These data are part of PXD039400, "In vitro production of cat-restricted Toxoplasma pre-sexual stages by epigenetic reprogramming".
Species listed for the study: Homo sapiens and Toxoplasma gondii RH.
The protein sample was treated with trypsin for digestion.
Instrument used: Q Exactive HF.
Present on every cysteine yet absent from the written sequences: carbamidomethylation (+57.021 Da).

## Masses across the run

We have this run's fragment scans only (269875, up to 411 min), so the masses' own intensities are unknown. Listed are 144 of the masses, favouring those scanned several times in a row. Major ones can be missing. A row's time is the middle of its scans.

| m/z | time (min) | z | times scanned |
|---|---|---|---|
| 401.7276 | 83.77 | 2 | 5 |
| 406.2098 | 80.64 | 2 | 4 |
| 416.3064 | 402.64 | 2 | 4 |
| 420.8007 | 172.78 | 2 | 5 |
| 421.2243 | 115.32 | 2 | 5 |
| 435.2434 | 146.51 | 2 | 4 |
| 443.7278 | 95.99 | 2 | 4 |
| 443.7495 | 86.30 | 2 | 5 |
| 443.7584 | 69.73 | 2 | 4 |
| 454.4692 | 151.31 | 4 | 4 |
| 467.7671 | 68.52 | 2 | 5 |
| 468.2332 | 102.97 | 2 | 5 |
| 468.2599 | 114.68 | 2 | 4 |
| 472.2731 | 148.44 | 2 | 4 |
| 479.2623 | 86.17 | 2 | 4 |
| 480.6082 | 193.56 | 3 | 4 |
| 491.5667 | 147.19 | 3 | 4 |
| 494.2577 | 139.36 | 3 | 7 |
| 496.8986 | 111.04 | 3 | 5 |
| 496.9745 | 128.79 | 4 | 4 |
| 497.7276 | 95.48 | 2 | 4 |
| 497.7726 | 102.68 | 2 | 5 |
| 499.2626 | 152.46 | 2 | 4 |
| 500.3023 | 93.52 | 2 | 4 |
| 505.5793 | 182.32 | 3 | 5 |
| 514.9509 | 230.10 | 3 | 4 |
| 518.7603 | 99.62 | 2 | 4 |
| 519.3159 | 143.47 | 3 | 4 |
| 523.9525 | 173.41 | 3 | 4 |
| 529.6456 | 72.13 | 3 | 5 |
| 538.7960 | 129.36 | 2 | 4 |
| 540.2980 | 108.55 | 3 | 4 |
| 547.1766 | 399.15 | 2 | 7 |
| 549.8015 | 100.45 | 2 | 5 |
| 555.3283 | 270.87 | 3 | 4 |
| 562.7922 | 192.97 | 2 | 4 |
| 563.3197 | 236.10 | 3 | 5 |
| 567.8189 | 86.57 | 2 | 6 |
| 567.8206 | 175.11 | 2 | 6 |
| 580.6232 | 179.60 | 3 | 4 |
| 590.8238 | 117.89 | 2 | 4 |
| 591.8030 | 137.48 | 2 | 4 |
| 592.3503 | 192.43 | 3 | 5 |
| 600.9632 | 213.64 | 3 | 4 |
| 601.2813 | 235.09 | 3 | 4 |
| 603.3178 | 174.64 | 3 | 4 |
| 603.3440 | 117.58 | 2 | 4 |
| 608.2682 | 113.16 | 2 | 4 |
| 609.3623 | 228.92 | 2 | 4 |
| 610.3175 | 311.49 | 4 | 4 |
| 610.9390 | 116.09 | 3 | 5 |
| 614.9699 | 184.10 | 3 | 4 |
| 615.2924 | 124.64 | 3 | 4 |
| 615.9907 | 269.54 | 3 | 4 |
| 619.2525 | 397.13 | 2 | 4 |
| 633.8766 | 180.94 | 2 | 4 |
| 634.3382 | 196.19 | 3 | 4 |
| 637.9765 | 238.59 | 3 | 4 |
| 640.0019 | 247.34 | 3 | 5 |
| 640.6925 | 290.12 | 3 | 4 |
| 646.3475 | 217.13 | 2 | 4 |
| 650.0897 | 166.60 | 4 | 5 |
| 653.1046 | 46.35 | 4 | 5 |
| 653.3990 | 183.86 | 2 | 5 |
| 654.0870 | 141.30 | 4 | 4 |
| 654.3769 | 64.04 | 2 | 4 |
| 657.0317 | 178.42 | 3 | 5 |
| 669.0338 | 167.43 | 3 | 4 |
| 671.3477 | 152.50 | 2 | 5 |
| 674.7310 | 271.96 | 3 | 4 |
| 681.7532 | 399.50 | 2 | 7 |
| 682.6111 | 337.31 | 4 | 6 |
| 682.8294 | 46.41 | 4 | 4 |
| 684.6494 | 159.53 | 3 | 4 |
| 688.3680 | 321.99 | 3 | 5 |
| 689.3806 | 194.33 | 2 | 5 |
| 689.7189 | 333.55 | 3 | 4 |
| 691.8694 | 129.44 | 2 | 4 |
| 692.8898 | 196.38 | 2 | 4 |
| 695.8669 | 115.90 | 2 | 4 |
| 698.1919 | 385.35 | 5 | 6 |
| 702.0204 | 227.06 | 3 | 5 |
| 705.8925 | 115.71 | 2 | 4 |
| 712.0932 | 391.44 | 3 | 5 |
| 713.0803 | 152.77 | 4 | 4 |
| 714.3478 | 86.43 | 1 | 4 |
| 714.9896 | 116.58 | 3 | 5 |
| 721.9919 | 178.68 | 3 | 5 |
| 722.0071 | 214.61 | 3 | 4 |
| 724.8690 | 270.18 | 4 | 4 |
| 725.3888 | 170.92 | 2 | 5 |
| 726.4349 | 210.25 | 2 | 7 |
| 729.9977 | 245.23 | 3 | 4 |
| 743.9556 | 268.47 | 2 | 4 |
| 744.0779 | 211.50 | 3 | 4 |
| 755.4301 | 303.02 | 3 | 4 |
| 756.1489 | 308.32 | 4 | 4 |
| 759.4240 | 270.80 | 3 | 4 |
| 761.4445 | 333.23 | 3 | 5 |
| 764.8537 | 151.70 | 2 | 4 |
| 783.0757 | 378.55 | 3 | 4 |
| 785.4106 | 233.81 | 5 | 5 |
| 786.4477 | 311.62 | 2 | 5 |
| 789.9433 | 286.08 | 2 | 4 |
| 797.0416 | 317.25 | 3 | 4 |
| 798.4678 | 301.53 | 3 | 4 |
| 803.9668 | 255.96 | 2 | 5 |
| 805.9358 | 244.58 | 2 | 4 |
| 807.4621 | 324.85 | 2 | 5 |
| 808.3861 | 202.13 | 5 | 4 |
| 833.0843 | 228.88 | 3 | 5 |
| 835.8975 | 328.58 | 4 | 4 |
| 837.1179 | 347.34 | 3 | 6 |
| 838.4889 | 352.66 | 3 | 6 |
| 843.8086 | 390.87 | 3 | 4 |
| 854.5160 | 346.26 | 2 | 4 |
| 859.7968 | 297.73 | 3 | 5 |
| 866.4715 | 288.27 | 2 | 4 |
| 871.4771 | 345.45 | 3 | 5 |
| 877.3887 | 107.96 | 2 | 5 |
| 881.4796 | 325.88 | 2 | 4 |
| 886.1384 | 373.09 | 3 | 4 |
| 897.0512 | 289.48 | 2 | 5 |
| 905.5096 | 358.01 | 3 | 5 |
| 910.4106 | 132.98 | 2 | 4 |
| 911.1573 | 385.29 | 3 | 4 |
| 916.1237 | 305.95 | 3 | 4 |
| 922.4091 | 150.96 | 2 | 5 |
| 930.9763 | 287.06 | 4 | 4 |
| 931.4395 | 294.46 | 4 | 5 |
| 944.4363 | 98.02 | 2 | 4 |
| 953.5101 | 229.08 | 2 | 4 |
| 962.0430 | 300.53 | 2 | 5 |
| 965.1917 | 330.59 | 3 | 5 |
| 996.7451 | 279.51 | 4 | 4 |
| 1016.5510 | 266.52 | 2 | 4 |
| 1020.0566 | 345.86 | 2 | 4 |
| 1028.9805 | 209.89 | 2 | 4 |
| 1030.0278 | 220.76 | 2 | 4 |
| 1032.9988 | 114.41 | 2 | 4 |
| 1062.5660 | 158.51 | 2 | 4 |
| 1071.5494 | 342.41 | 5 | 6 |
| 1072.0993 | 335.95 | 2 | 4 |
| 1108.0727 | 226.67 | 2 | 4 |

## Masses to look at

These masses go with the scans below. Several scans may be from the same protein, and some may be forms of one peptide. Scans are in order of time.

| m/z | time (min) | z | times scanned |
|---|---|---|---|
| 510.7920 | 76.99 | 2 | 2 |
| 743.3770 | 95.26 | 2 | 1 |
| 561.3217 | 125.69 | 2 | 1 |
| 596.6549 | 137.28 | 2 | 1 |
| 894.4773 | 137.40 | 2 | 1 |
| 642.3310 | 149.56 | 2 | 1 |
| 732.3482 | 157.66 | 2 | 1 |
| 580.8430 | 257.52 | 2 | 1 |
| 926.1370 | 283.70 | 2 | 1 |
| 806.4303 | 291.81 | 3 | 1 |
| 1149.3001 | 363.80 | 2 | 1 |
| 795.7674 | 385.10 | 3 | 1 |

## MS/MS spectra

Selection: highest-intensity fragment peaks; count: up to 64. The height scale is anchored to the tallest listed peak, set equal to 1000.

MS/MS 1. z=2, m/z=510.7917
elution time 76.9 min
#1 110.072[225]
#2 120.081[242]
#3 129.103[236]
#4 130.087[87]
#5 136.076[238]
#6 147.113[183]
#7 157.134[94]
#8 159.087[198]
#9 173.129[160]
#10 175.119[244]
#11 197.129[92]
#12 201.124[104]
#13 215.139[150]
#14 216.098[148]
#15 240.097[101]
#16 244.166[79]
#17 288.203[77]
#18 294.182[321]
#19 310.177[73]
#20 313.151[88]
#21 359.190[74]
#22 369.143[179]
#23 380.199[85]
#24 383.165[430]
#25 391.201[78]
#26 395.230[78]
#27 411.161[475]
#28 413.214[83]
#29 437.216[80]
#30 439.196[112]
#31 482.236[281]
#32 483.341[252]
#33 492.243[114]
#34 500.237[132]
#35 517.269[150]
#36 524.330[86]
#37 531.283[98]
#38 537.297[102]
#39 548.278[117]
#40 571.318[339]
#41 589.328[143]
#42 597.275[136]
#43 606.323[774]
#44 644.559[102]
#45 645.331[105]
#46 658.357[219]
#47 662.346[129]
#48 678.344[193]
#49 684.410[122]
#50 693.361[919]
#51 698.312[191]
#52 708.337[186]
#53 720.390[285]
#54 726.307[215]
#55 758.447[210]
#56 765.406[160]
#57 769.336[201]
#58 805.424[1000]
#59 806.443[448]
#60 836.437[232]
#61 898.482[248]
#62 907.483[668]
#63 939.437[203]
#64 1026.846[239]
Suggested sequence: ITISPNTFK 99%
Ion assignments:
#1 110.072[225] "?"
#2 120.081[242] "immonium F"
#3 129.103[236] "y_1-H2O"
#4 130.087[87] "y_1-NH3"
#5 136.076[238] "?"
#6 147.113[183] "y_1"
#7 157.134[94] "?"
#8 159.087[198] "?"
#9 173.129[160] "?"
#10 175.119[244] "?"
#11 197.129[92] "b_2-H2O"
#12 201.124[104] "?"
#13 215.139[150] "b_2"
#14 216.098[148] "?"
#15 240.097[101] "?"
#16 244.166[79] "?"
#17 288.203[77] "?"
#18 294.182[321] "y_2"
#19 310.177[73] "?"
#20 313.151[88] "int PNT"
#21 359.190[74] "?"
#22 369.143[179] "?"
#23 380.199[85] "?"
#24 383.165[430] "?"
#25 391.201[78] "?"
#26 395.230[78] "y_3"
#27 411.161[475] "?"
#28 413.214[83] "?"
#29 437.216[80] "?"
#30 439.196[112] "?"
#31 482.236[281] "?"
#32 483.341[252] "?"
#33 492.243[114] "y_4-NH3"
#34 500.237[132] "?"
#35 517.269[150] "?"
#36 524.330[86] "?"
#37 531.283[98] "?"
#38 537.297[102] "?"
#39 548.278[117] "?"
#40 571.318[339] "?"
#41 589.328[143] "?"
#42 597.275[136] "?"
#43 606.323[774] "y_5"
#44 644.559[102] "?"
#45 645.331[105] "?"
#46 658.357[219] "?"
#47 662.346[129] "?"
#48 678.344[193] "?"
#49 684.410[122] "?"
#50 693.361[919] "y_6"
#51 698.312[191] "?"
#52 708.337[186] "?"
#53 720.390[285] "?"
#54 726.307[215] "?"
#55 758.447[210] "?"
#56 765.406[160] "?"
#57 769.336[201] "?"
#58 805.424[1000] "?"
#59 806.443[448] "y_7"
#60 836.437[232] "?"
#61 898.482[248] "?"
#62 907.483[668] "y_8"
#63 939.437[203] "?"
#64 1026.846[239] "?"

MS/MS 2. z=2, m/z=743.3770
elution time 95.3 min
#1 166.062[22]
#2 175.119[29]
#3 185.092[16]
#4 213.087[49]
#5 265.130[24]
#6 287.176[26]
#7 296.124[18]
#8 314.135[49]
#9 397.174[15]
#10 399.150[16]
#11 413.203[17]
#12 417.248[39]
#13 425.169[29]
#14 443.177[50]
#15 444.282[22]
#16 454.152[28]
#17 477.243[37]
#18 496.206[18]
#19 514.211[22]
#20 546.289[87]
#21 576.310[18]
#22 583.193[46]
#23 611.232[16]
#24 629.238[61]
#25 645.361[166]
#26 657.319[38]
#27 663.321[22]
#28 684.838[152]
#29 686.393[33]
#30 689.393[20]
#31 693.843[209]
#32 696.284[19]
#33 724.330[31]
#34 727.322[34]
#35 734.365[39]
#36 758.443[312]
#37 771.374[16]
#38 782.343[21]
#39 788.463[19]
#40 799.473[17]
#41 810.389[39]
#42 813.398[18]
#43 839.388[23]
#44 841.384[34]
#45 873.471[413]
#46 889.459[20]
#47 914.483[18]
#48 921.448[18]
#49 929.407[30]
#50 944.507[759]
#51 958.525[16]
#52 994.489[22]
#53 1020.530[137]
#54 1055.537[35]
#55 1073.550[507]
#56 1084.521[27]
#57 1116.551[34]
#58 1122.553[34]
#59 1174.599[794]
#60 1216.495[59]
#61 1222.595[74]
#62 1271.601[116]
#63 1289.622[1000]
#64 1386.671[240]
Suggested sequence: VPDTEADLVEIER 99%
Ion assignments:
#1 166.062[22] "?"
#2 175.119[29] "y_1"
#3 185.092[16] "int PD-CO"
#4 213.087[49] "int PD"
#5 265.130[24] "?"
#6 287.176[26] "?"
#7 296.124[18] "int PDT-H2O"
#8 314.135[49] "int PDT"
#9 397.174[15] "?"
#10 399.150[16] "?"
#11 413.203[17] "b_4"
#12 417.248[39] "y_3"
#13 425.169[29] "?"
#14 443.177[50] "int PDTE"
#15 444.282[22] "?"
#16 454.152[28] "?"
#17 477.243[37] "?"
#18 496.206[18] "?"
#19 514.211[22] "?"
#20 546.289[87] "y_4"
#21 576.310[18] "?"
#22 583.193[46] "?"
#23 611.232[16] "?"
#24 629.238[61] "?"
#25 645.361[166] "y_5"
#26 657.319[38] "?"
#27 663.321[22] "?"
#28 684.838[152] "y_12-H2O++"
#29 686.393[33] "?"
#30 689.393[20] "?"
#31 693.843[209] "y_12++"
#32 696.284[19] "?"
#33 724.330[31] "?"
#34 727.322[34] "?"
#35 734.365[39] "precursor-H2O++"
#36 758.443[312] "y_6"
#37 771.374[16] "?"
#38 782.343[21] "?"
#39 788.463[19] "?"
#40 799.473[17] "?"
#41 810.389[39] "?"
#42 813.398[18] "?"
#43 839.388[23] "?"
#44 841.384[34] "?"
#45 873.471[413] "y_7"
#46 889.459[20] "?"
#47 914.483[18] "?"
#48 921.448[18] "?"
#49 929.407[30] "?"
#50 944.507[759] "y_8"
#51 958.525[16] "?"
#52 994.489[22] "?"
#53 1020.530[137] "?"
#54 1055.537[35] "y_9-H2O"
#55 1073.550[507] "y_9"
#56 1084.521[27] "?"
#57 1116.551[34] "?"
#58 1122.553[34] "?"
#59 1174.599[794] "y_10"
#60 1216.495[59] "?"
#61 1222.595[74] "?"
#62 1271.601[116] "?"
#63 1289.622[1000] "y_11"
#64 1386.671[240] "y_12"

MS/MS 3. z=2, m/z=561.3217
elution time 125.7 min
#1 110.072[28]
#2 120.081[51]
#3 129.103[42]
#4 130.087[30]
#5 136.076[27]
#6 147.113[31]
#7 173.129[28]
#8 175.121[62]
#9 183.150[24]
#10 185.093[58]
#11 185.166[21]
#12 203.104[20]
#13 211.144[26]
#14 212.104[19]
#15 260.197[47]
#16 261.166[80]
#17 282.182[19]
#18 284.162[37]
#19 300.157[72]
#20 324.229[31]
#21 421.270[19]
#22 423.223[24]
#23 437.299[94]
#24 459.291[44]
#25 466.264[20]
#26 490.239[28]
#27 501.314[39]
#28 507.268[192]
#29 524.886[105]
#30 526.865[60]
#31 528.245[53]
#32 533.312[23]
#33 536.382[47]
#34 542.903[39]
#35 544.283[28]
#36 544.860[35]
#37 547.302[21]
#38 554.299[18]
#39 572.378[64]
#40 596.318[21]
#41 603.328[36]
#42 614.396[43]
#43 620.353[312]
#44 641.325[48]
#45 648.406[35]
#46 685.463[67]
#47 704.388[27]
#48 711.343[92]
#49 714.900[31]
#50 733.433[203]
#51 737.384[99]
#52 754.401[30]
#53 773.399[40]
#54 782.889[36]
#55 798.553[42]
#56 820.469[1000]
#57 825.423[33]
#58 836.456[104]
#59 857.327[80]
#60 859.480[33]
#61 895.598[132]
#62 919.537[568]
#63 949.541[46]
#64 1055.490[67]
Suggested sequence: TTVSLLFANR 99%
Ion assignments:
#1 110.072[28] "?"
#2 120.081[51] "immonium F"
#3 129.103[42] "?"
#4 130.087[30] "?"
#5 136.076[27] "?"
#6 147.113[31] "?"
#7 173.129[28] "?"
#8 175.121[62] "y_1"
#9 183.150[24] "?"
#10 185.093[58] "b_2-H2O"
#11 185.166[21] "?"
#12 203.104[20] "b_2"
#13 211.144[26] "?"
#14 212.104[19] "?"
#15 260.197[47] "?"
#16 261.166[80] "?"
#17 282.182[19] "?"
#18 284.162[37] "b_3-H2O"
#19 300.157[72] "?"
#20 324.229[31] "?"
#21 421.270[19] "?"
#22 423.223[24] "?"
#23 437.299[94] "?"
#24 459.291[44] "?"
#25 466.264[20] "?"
#26 490.239[28] "y_4-NH3"
#27 501.314[39] "?"
#28 507.268[192] "y_4"
#29 524.886[105] "?"
#30 526.865[60] "?"
#31 528.245[53] "?"
#32 533.312[23] "?"
#33 536.382[47] "?"
#34 542.903[39] "?"
#35 544.283[28] "?"
#36 544.860[35] "?"
#37 547.302[21] "?"
#38 554.299[18] "?"
#39 572.378[64] "?"
#40 596.318[21] "?"
#41 603.328[36] "y_5-NH3"
#42 614.396[43] "?"
#43 620.353[312] "y_5"
#44 641.325[48] "?"
#45 648.406[35] "?"
#46 685.463[67] "?"
#47 704.388[27] "?"
#48 711.343[92] "?"
#49 714.900[31] "?"
#50 733.433[203] "y_6"
#51 737.384[99] "?"
#52 754.401[30] "?"
#53 773.399[40] "?"
#54 782.889[36] "?"
#55 798.553[42] "?"
#56 820.469[1000] "y_7"
#57 825.423[33] "?"
#58 836.456[104] "?"
#59 857.327[80] "?"
#60 859.480[33] "?"
#61 895.598[132] "?"
#62 919.537[568] "y_8"
#63 949.541[46] "?"
#64 1055.490[67] "?"

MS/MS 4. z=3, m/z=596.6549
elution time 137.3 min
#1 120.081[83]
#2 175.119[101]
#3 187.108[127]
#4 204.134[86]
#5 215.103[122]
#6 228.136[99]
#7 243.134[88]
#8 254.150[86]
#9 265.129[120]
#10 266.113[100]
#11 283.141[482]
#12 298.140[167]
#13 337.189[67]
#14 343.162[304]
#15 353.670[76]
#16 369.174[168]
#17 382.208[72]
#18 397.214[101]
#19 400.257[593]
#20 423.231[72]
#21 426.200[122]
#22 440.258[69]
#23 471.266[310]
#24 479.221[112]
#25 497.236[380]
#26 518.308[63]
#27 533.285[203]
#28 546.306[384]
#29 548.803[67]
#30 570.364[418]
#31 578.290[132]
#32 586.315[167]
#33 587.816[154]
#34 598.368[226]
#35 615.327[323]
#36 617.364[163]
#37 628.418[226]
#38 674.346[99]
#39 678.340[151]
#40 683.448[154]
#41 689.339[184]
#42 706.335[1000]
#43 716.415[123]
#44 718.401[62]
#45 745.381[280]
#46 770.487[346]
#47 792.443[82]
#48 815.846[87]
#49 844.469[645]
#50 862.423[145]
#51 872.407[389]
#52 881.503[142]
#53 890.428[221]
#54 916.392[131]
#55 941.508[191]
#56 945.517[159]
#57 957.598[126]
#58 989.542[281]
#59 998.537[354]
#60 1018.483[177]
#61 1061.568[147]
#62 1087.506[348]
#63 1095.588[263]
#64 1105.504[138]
Suggested sequence: FRLECPSQSLGLPVGK 99%
Ion assignments:
#1 120.081[83] "immonium F"
#2 175.119[101] "?"
#3 187.108[127] "y_2-NH3"
#4 204.134[86] "y_2"
#5 215.103[122] "?"
#6 228.136[99] "?"
#7 243.134[88] "?"
#8 254.150[86] "int PVG"
#9 265.129[120] "?"
#10 266.113[100] "?"
#11 283.141[482] "?"
#12 298.140[167] "?"
#13 337.189[67] "?"
#14 343.162[304] "?"
#15 353.670[76] "b_5++"
#16 369.174[168] "?"
#17 382.208[72] "?"
#18 397.214[101] "?"
#19 400.257[593] "y_4"
#20 423.231[72] "?"
#21 426.200[122] "?"
#22 440.258[69] "?"
#23 471.266[310] "?"
#24 479.221[112] "?"
#25 497.236[380] "?"
#26 518.308[63] "a_4"
#27 533.285[203] "?"
#28 546.306[384] "b_4"
#29 548.803[67] "?"
#30 570.364[418] "y_6"
#31 578.290[132] "?"
#32 586.315[167] "?"
#33 587.816[154] "?"
#34 598.368[226] "?"
#35 615.327[323] "?"
#36 617.364[163] "?"
#37 628.418[226] "?"
#38 674.346[99] "?"
#39 678.340[151] "a_5"
#40 683.448[154] "y_7"
#41 689.339[184] "?"
#42 706.335[1000] "b_5"
#43 716.415[123] "?"
#44 718.401[62] "?"
#45 745.381[280] "?"
#46 770.487[346] "y_8"
#47 792.443[82] "?"
#48 815.846[87] "?"
#49 844.469[645] "?"
#50 862.423[145] "a_7"
#51 872.407[389] "b_7-H2O"
#52 881.503[142] "y_9-NH3"
#53 890.428[221] "b_7"
#54 916.392[131] "?"
#55 941.508[191] "?"
#56 945.517[159] "?"
#57 957.598[126] "?"
#58 989.542[281] "?"
#59 998.537[354] "?"
#60 1018.483[177] "b_8"
#61 1061.568[147] "?"
#62 1087.506[348] "b_9-H2O"
#63 1095.588[263] "?"
#64 1105.504[138] "b_9"

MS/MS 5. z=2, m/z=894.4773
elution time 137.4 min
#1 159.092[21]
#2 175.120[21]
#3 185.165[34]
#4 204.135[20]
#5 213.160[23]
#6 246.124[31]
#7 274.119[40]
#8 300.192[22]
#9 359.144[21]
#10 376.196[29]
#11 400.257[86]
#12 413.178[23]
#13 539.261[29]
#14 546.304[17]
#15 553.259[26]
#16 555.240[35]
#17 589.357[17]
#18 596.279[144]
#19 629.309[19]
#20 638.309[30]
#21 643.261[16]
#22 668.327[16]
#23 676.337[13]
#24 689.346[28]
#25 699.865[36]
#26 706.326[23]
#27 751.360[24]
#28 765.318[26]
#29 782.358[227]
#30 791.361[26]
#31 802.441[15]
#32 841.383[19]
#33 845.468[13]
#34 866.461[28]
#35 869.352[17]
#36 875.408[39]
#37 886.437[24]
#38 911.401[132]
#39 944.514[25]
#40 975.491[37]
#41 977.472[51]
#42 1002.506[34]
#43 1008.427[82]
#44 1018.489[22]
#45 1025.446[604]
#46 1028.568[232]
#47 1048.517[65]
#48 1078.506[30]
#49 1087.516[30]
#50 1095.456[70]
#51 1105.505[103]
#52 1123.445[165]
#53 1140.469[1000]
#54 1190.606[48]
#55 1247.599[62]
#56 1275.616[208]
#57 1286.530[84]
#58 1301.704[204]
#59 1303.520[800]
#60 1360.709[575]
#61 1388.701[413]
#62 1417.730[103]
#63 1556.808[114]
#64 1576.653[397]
The same neutral mass as scan 4, at another charge and at about the same time. Recurring here: scan 4's b_4, b_5, b_8, b_9, y_2 and y_4.
Suggested sequence: FRLECPSQSLGLPVGK 90%
Ion assignments:
#1 159.092[21] "?"
#2 175.120[21] "?"
#3 185.165[34] "?"
#4 204.135[20] "y_2"
#5 213.160[23] "?"
#6 246.124[31] "?"
#7 274.119[40] "?"
#8 300.192[22] "?"
#9 359.144[21] "?"
#10 376.196[29] "?"
#11 400.257[86] "y_4"
#12 413.178[23] "?"
#13 539.261[29] "?"
#14 546.304[17] "b_4"
#15 553.259[26] "b_9++"
#16 555.240[35] "?"
#17 589.357[17] "?"
#18 596.279[144] "?"
#19 629.309[19] "b_11-H2O++"
#20 638.309[30] "b_11++"
#21 643.261[16] "?"
#22 668.327[16] "?"
#23 676.337[13] "?"
#24 689.346[28] "?"
#25 699.865[36] "?"
#26 706.326[23] "b_5"
#27 751.360[24] "?"
#28 765.318[26] "?"
#29 782.358[227] "?"
#30 791.361[26] "?"
#31 802.441[15] "?"
#32 841.383[19] "?"
#33 845.468[13] "?"
#34 866.461[28] "?"
#35 869.352[17] "?"
#36 875.408[39] "?"
#37 886.437[24] "?"
#38 911.401[132] "?"
#39 944.514[25] "?"
#40 975.491[37] "?"
#41 977.472[51] "?"
#42 1002.506[34] "?"
#43 1008.427[82] "?"
#44 1018.489[22] "b_8"
#45 1025.446[604] "?"
#46 1028.568[232] "?"
#47 1048.517[65] "?"
#48 1078.506[30] "?"
#49 1087.516[30] "b_9-H2O"
#50 1095.456[70] "?"
#51 1105.505[103] "b_9"
#52 1123.445[165] "?"
#53 1140.469[1000] "?"
#54 1190.606[48] "?"
#55 1247.599[62] "?"
#56 1275.616[208] "b_11"
#57 1286.530[84] "?"
#58 1301.704[204] "?"
#59 1303.520[800] "?"
#60 1360.709[575] "a_12"
#61 1388.701[413] "b_12"
#62 1417.730[103] "?"
#63 1556.808[114] "?"
#64 1576.653[397] "?"

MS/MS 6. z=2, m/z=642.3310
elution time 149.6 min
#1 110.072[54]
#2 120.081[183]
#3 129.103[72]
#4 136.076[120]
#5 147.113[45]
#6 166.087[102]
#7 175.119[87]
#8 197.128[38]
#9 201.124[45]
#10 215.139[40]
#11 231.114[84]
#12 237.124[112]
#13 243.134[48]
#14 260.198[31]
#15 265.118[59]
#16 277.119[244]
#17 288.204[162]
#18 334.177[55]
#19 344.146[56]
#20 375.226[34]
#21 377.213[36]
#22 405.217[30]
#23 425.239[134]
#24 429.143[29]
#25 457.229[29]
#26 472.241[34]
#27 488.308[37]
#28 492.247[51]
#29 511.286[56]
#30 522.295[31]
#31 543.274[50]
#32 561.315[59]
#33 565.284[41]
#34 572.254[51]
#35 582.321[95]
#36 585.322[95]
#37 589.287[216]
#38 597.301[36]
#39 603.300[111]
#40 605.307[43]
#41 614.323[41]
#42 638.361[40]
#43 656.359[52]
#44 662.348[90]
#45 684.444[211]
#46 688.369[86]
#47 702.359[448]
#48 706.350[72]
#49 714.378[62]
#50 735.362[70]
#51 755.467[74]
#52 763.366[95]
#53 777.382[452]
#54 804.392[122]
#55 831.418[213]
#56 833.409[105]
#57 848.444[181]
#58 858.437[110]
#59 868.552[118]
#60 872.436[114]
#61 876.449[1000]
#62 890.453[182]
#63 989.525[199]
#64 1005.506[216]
Suggested sequence: LGYAKEDVLEF 99%
Ion assignments:
#1 110.072[54] "?"
#2 120.081[183] "immonium F"
#3 129.103[72] "?"
#4 136.076[120] "immonium Y"
#5 147.113[45] "?"
#6 166.087[102] "y_1"
#7 175.119[87] "?"
#8 197.128[38] "?"
#9 201.124[45] "?"
#10 215.139[40] "?"
#11 231.114[84] "?"
#12 237.124[112] "?"
#13 243.134[48] "?"
#14 260.198[31] "?"
#15 265.118[59] "?"
#16 277.119[244] "y_2-H2O"
#17 288.204[162] "?"
#18 334.177[55] "b_3"
#19 344.146[56] "int EDV"
#20 375.226[34] "?"
#21 377.213[36] "?"
#22 405.217[30] "b_4"
#23 425.239[134] "?"
#24 429.143[29] "?"
#25 457.229[29] "int EDVL"
#26 472.241[34] "int KEDV"
#27 488.308[37] "?"
#28 492.247[51] "int YAKE"
#29 511.286[56] "?"
#30 522.295[31] "?"
#31 543.274[50] "?"
#32 561.315[59] "?"
#33 565.284[41] "?"
#34 572.254[51] "?"
#35 582.321[95] "?"
#36 585.322[95] "?"
#37 589.287[216] "?"
#38 597.301[36] "?"
#39 603.300[111] "?"
#40 605.307[43] "?"
#41 614.323[41] "?"
#42 638.361[40] "?"
#43 656.359[52] "?"
#44 662.348[90] "b_6"
#45 684.444[211] "?"
#46 688.369[86] "?"
#47 702.359[448] "?"
#48 706.350[72] "?"
#49 714.378[62] "?"
#50 735.362[70] "?"
#51 755.467[74] "?"
#52 763.366[95] "?"
#53 777.382[452] "b_7"
#54 804.392[122] "?"
#55 831.418[213] "?"
#56 833.409[105] "?"
#57 848.444[181] "?"
#58 858.437[110] "b_8-H2O"
#59 868.552[118] "?"
#60 872.436[114] "?"
#61 876.449[1000] "b_8"
#62 890.453[182] "?"
#63 989.525[199] "b_9"
#64 1005.506[216] "?"
Apparently also in the isolation window: QSTVLAPVIDLK, charge 2, m/z 642.38; its peaks: 147.113 y_1, 260.198 y_2, 375.226 y_3, 488.308 y_4, 755.467 y_7, 868.552 y_8

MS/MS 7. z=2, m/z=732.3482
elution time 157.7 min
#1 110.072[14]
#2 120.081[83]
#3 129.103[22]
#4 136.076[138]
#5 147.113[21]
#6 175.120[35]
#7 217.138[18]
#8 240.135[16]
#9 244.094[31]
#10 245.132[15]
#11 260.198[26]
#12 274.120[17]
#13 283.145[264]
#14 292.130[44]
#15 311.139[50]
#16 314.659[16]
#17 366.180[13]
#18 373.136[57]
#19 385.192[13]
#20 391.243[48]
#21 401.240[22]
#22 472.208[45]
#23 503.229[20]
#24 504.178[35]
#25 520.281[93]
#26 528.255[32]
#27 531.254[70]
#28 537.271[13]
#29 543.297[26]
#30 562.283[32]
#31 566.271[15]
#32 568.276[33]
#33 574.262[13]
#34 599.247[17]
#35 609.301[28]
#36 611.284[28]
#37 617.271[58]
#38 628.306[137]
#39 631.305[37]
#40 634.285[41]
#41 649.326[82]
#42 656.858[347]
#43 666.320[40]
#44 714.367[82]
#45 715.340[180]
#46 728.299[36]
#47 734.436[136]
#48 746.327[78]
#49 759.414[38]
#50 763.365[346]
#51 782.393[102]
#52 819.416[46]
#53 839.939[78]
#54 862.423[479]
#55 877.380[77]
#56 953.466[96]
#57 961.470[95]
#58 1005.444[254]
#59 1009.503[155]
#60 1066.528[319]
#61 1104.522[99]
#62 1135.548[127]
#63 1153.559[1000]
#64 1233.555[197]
Suggested sequence: YFSGFVNEEMLK 99%
Ion assignments:
#1 110.072[14] "?"
#2 120.081[83] "immonium F"
#3 129.103[22] "y_1-H2O"
#4 136.076[138] "immonium Y"
#5 147.113[21] "y_1"
#6 175.120[35] "?"
#7 217.138[18] "int ML-CO"
#8 240.135[16] "?"
#9 244.094[31] "int NE"
#10 245.132[15] "int ML"
#11 260.198[26] "y_2"
#12 274.120[17] "int FSG-H2O"
#13 283.145[264] "a_2"
#14 292.130[44] "int FSG"
#15 311.139[50] "b_2"
#16 314.659[16] "?"
#17 366.180[13] "?"
#18 373.136[57] "int NEE"
#19 385.192[13] "?"
#20 391.243[48] "y_3"
#21 401.240[22] "?"
#22 472.208[45] "int VNEE"
#23 503.229[20] "?"
#24 504.178[35] "int NEEM"
#25 520.281[93] "y_4"
#26 528.255[32] "?"
#27 531.254[70] "?"
#28 537.271[13] "?"
#29 543.297[26] "?"
#30 562.283[32] "?"
#31 566.271[15] "?"
#32 568.276[33] "y_10-H2O++"
#33 574.262[13] "?"
#34 599.247[17] "?"
#35 609.301[28] "?"
#36 611.284[28] "?"
#37 617.271[58] "?"
#38 628.306[137] "?"
#39 631.305[37] "y_5-H2O"
#40 634.285[41] "?"
#41 649.326[82] "y_5"
#42 656.858[347] "?"
#43 666.320[40] "?"
#44 714.367[82] "?"
#45 715.340[180] "?"
#46 728.299[36] "?"
#47 734.436[136] "?"
#48 746.327[78] "?"
#49 759.414[38] "?"
#50 763.365[346] "y_6"
#51 782.393[102] "?"
#52 819.416[46] "?"
#53 839.939[78] "?"
#54 862.423[479] "?"
#55 877.380[77] "?"
#56 953.466[96] "?"
#57 961.470[95] "?"
#58 1005.444[254] "?"
#59 1009.503[155] "y_8"
#60 1066.528[319] "y_9"
#61 1104.522[99] "?"
#62 1135.548[127] "y_10-H2O"
#63 1153.559[1000] "y_10"
#64 1233.555[197] "?"
Apparently also in the isolation window: YGGLHFSDQVEVFSPPGSDR, charge 3, m/z 732.01; its peaks: 175.120 y_1, 528.255 b_5, 531.254 y_5, 628.306 y_6, 715.340 y_7, 877.380 b_8, 961.470 y_9, 1005.444 b_9, 1233.555 b_11

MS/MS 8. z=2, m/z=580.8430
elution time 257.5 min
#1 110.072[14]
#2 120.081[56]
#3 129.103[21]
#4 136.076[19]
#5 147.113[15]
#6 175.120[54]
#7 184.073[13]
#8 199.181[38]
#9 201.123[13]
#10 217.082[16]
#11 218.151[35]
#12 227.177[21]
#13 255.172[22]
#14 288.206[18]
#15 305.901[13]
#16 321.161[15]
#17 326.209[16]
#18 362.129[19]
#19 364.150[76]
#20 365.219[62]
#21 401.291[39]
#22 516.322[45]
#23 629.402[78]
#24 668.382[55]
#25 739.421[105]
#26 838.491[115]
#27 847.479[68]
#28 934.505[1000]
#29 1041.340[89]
Suggested sequence: LLSSMLDLLR 99%
Ion assignments:
#1 110.072[14] "?"
#2 120.081[56] "?"
#3 129.103[21] "?"
#4 136.076[19] "?"
#5 147.113[15] "?"
#6 175.120[54] "y_1"
#7 184.073[13] "?"
#8 199.181[38] "a_2"
#9 201.123[13] "int LS"
#10 217.082[16] "?"
#11 218.151[35] "?"
#12 227.177[21] "b_2"
#13 255.172[22] "?"
#14 288.206[18] "y_2"
#15 305.901[13] "?"
#16 321.161[15] "?"
#17 326.209[16] "?"
#18 362.129[19] "?"
#19 364.150[76] "?"
#20 365.219[62] "?"
#21 401.291[39] "y_3"
#22 516.322[45] "y_4"
#23 629.402[78] "y_5"
#24 668.382[55] "?"
#25 739.421[105] "?"
#26 838.491[115] "?"
#27 847.479[68] "y_7"
#28 934.505[1000] "y_8"
#29 1041.340[89] "?"

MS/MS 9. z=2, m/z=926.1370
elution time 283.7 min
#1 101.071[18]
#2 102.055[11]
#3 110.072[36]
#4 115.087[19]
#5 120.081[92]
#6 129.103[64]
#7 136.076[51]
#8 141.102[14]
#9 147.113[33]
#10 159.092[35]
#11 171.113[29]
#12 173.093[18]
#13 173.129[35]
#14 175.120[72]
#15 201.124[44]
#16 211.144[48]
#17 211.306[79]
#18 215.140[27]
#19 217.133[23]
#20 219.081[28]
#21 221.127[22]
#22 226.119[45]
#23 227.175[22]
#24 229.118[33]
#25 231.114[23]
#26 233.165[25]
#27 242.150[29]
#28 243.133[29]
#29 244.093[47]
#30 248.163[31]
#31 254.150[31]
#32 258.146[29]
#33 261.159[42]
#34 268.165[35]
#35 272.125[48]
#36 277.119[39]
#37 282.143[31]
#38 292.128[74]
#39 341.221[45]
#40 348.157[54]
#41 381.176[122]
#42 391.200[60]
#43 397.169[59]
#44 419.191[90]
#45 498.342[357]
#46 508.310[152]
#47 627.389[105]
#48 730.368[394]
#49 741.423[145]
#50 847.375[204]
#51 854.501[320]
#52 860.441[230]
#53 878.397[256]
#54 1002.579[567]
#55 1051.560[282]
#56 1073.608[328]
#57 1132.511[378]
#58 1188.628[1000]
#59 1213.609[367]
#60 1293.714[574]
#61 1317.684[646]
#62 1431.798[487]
Suggested sequence: unidentified

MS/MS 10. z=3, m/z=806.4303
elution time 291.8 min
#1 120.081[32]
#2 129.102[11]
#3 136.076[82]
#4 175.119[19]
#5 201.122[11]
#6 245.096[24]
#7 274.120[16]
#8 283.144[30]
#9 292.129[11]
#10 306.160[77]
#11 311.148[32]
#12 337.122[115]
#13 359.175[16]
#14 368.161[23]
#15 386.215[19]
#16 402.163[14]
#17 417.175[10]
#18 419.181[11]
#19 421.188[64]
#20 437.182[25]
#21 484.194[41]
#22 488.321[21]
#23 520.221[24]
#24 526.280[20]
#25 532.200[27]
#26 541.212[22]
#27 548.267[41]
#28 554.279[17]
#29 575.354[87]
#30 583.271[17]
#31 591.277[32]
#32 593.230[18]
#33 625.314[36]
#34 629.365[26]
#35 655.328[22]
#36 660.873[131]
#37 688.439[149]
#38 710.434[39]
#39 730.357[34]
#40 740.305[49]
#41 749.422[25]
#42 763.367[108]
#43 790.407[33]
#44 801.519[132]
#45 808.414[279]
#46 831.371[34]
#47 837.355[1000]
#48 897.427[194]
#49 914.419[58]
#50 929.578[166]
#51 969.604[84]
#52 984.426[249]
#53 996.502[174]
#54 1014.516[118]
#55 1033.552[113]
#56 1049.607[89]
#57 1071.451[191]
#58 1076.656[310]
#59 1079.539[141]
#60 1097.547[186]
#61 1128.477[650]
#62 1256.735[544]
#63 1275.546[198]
Suggested sequence: HIGM(ox)VAGGTGVTPM(ox)FQLLSSILR 99%
Ion assignments:
#1 120.081[32] "immonium F"
#2 129.102[11] "?"
#3 136.076[82] "?"
#4 175.119[19] "y_1"
#5 201.122[11] "?"
#6 245.096[24] "?"
#7 274.120[16] "?"
#8 283.144[30] "?"
#9 292.129[11] "?"
#10 306.160[77] "?"
#11 311.148[32] "?"
#12 337.122[115] "?"
#13 359.175[16] "?"
#14 368.161[23] "?"
#15 386.215[19] "?"
#16 402.163[14] "?"
#17 417.175[10] "?"
#18 419.181[11] "?"
#19 421.188[64] "?"
#20 437.182[25] "?"
#21 484.194[41] "?"
#22 488.321[21] "y_4"
#23 520.221[24] "int PM(ox)FQ"
#24 526.280[20] "a_5"
#25 532.200[27] "?"
#26 541.212[22] "?"
#27 548.267[41] "?"
#28 554.279[17] "b_5"
#29 575.354[87] "y_5"
#30 583.271[17] "?"
#31 591.277[32] "?"
#32 593.230[18] "?"
#33 625.314[36] "b_6"
#34 629.365[26] "?"
#35 655.328[22] "?"
#36 660.873[131] "y_11++"
#37 688.439[149] "y_6"
#38 710.434[39] "?"
#39 730.357[34] "?"
#40 740.305[49] "?"
#41 749.422[25] "?"
#42 763.367[108] "?"
#43 790.407[33] "?"
#44 801.519[132] "y_7"
#45 808.414[279] "?"
#46 831.371[34] "?"
#47 837.355[1000] "?"
#48 897.427[194] "b_10"
#49 914.419[58] "?"
#50 929.578[166] "y_8"
#51 969.604[84] "?"
#52 984.426[249] "?"
#53 996.502[174] "b_11"
#54 1014.516[118] "?"
#55 1033.552[113] "b_12-CH4SO"
#56 1049.607[89] "?"
#57 1071.451[191] "?"
#58 1076.656[310] "y_9"
#59 1079.539[141] "b_12-H2O"
#60 1097.547[186] "b_12"
#61 1128.477[650] "?"
#62 1256.735[544] "y_11-CH4SO"
#63 1275.546[198] "?"

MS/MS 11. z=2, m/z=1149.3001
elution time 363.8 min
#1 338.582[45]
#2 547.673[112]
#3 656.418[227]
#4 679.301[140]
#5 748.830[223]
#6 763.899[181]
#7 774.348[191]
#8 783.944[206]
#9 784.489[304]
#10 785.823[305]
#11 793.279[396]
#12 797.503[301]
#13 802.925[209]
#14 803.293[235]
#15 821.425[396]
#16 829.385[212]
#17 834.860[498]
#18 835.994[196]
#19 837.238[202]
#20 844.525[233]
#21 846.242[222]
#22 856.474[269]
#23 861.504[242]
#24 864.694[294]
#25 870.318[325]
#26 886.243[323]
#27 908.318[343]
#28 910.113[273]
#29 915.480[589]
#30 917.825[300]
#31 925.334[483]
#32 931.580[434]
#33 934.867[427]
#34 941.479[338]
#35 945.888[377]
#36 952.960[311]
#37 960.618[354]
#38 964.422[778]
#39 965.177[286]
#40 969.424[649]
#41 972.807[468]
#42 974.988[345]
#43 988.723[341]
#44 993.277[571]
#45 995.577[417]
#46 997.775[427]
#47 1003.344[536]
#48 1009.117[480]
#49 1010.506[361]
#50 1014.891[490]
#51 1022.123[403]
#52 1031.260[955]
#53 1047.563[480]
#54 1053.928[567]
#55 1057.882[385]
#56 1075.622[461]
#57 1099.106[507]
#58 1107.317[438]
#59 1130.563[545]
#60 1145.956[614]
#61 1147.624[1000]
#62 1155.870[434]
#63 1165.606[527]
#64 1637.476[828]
Suggested sequence: no peptide assigned

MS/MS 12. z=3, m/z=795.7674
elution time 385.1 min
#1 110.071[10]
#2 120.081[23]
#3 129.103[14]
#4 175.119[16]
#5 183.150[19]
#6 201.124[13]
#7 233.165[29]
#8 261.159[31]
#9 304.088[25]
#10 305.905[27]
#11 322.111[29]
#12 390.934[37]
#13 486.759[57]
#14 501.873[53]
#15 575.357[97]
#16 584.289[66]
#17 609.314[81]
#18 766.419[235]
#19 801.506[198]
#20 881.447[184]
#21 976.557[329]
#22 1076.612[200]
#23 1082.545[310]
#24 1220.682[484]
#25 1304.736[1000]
Relative to scan 10, the neutral mass is about 31.99 Da lighter. Shared peaks include that scan's y_1, y_5 and y_7.
Suggested sequence: HIGMVAGGTGVTPMFQLLSSILR 90%
Ion assignments:
#1 110.071[10] "immonium H"
#2 120.081[23] "immonium F"
#3 129.103[14] "?"
#4 175.119[16] "y_1"
#5 183.150[19] "?"
#6 201.124[13] "int VT"
#7 233.165[29] "?"
#8 261.159[31] "?"
#9 304.088[25] "?"
#10 305.905[27] "?"
#11 322.111[29] "?"
#12 390.934[37] "?"
#13 486.759[57] "?"
#14 501.873[53] "?"
#15 575.357[97] "y_5"
#16 584.289[66] "?"
#17 609.314[81] "b_6"
#18 766.419[235] "?"
#19 801.506[198] "y_7"
#20 881.447[184] "b_10"
#21 976.557[329] "?"
#22 1076.612[200] "?"
#23 1082.545[310] "?"
#24 1220.682[484] "?"
#25 1304.736[1000] "y_11"

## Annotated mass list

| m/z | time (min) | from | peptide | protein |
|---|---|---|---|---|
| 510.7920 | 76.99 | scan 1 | ITISPNTFK | NADH-cytochrome b5 reductase (B9PLM9) |
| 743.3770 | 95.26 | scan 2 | VPDTEADLVEIER | NADH-cytochrome b5 reductase (B9PLM9) |
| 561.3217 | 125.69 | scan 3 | TTVSLLFANR | NADH-cytochrome b5 reductase (B9PLM9) |
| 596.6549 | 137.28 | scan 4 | FRLECPSQSLGLPVGK | NADH-cytochrome b5 reductase (B9PLM9) |
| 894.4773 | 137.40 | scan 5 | FRLECPSQSLGLPVGK | NADH-cytochrome b5 reductase (B9PLM9) |
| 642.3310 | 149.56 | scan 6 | LGYAKEDVLEF | NADH-cytochrome b5 reductase (B9PLM9) |
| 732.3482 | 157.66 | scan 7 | YFSGFVNEEMLK | NADH-cytochrome b5 reductase (B9PLM9) |
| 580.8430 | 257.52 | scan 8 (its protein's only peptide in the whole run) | LLSSMLDLLR | Zn-finger in Ran binding protein and others domain-containing protein (V4Z5K8) (rests on one peptide) |
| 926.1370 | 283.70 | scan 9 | unlabelled | - |
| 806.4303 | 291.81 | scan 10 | HIGM(ox)VAGGTGVTPM(ox)FQLLSSILR | NADH-cytochrome b5 reductase (B9PLM9) |
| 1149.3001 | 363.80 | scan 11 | unlabelled | - |
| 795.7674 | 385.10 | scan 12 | HIGMVAGGTGVTPMFQLLSSILR | NADH-cytochrome b5 reductase (B9PLM9) |

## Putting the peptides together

- Scans 1, 2, 3, 4, 5, 6, 7, 10 and 12: 7 peptides of NADH-cytochrome b5 reductase (BN1205_071810, B9PLM9, Toxoplasma gondii). These scans cover residues 79-87, 90-105, 125-137, 213-235, 241-250, 287-298 and 329-339 of its 339 residues.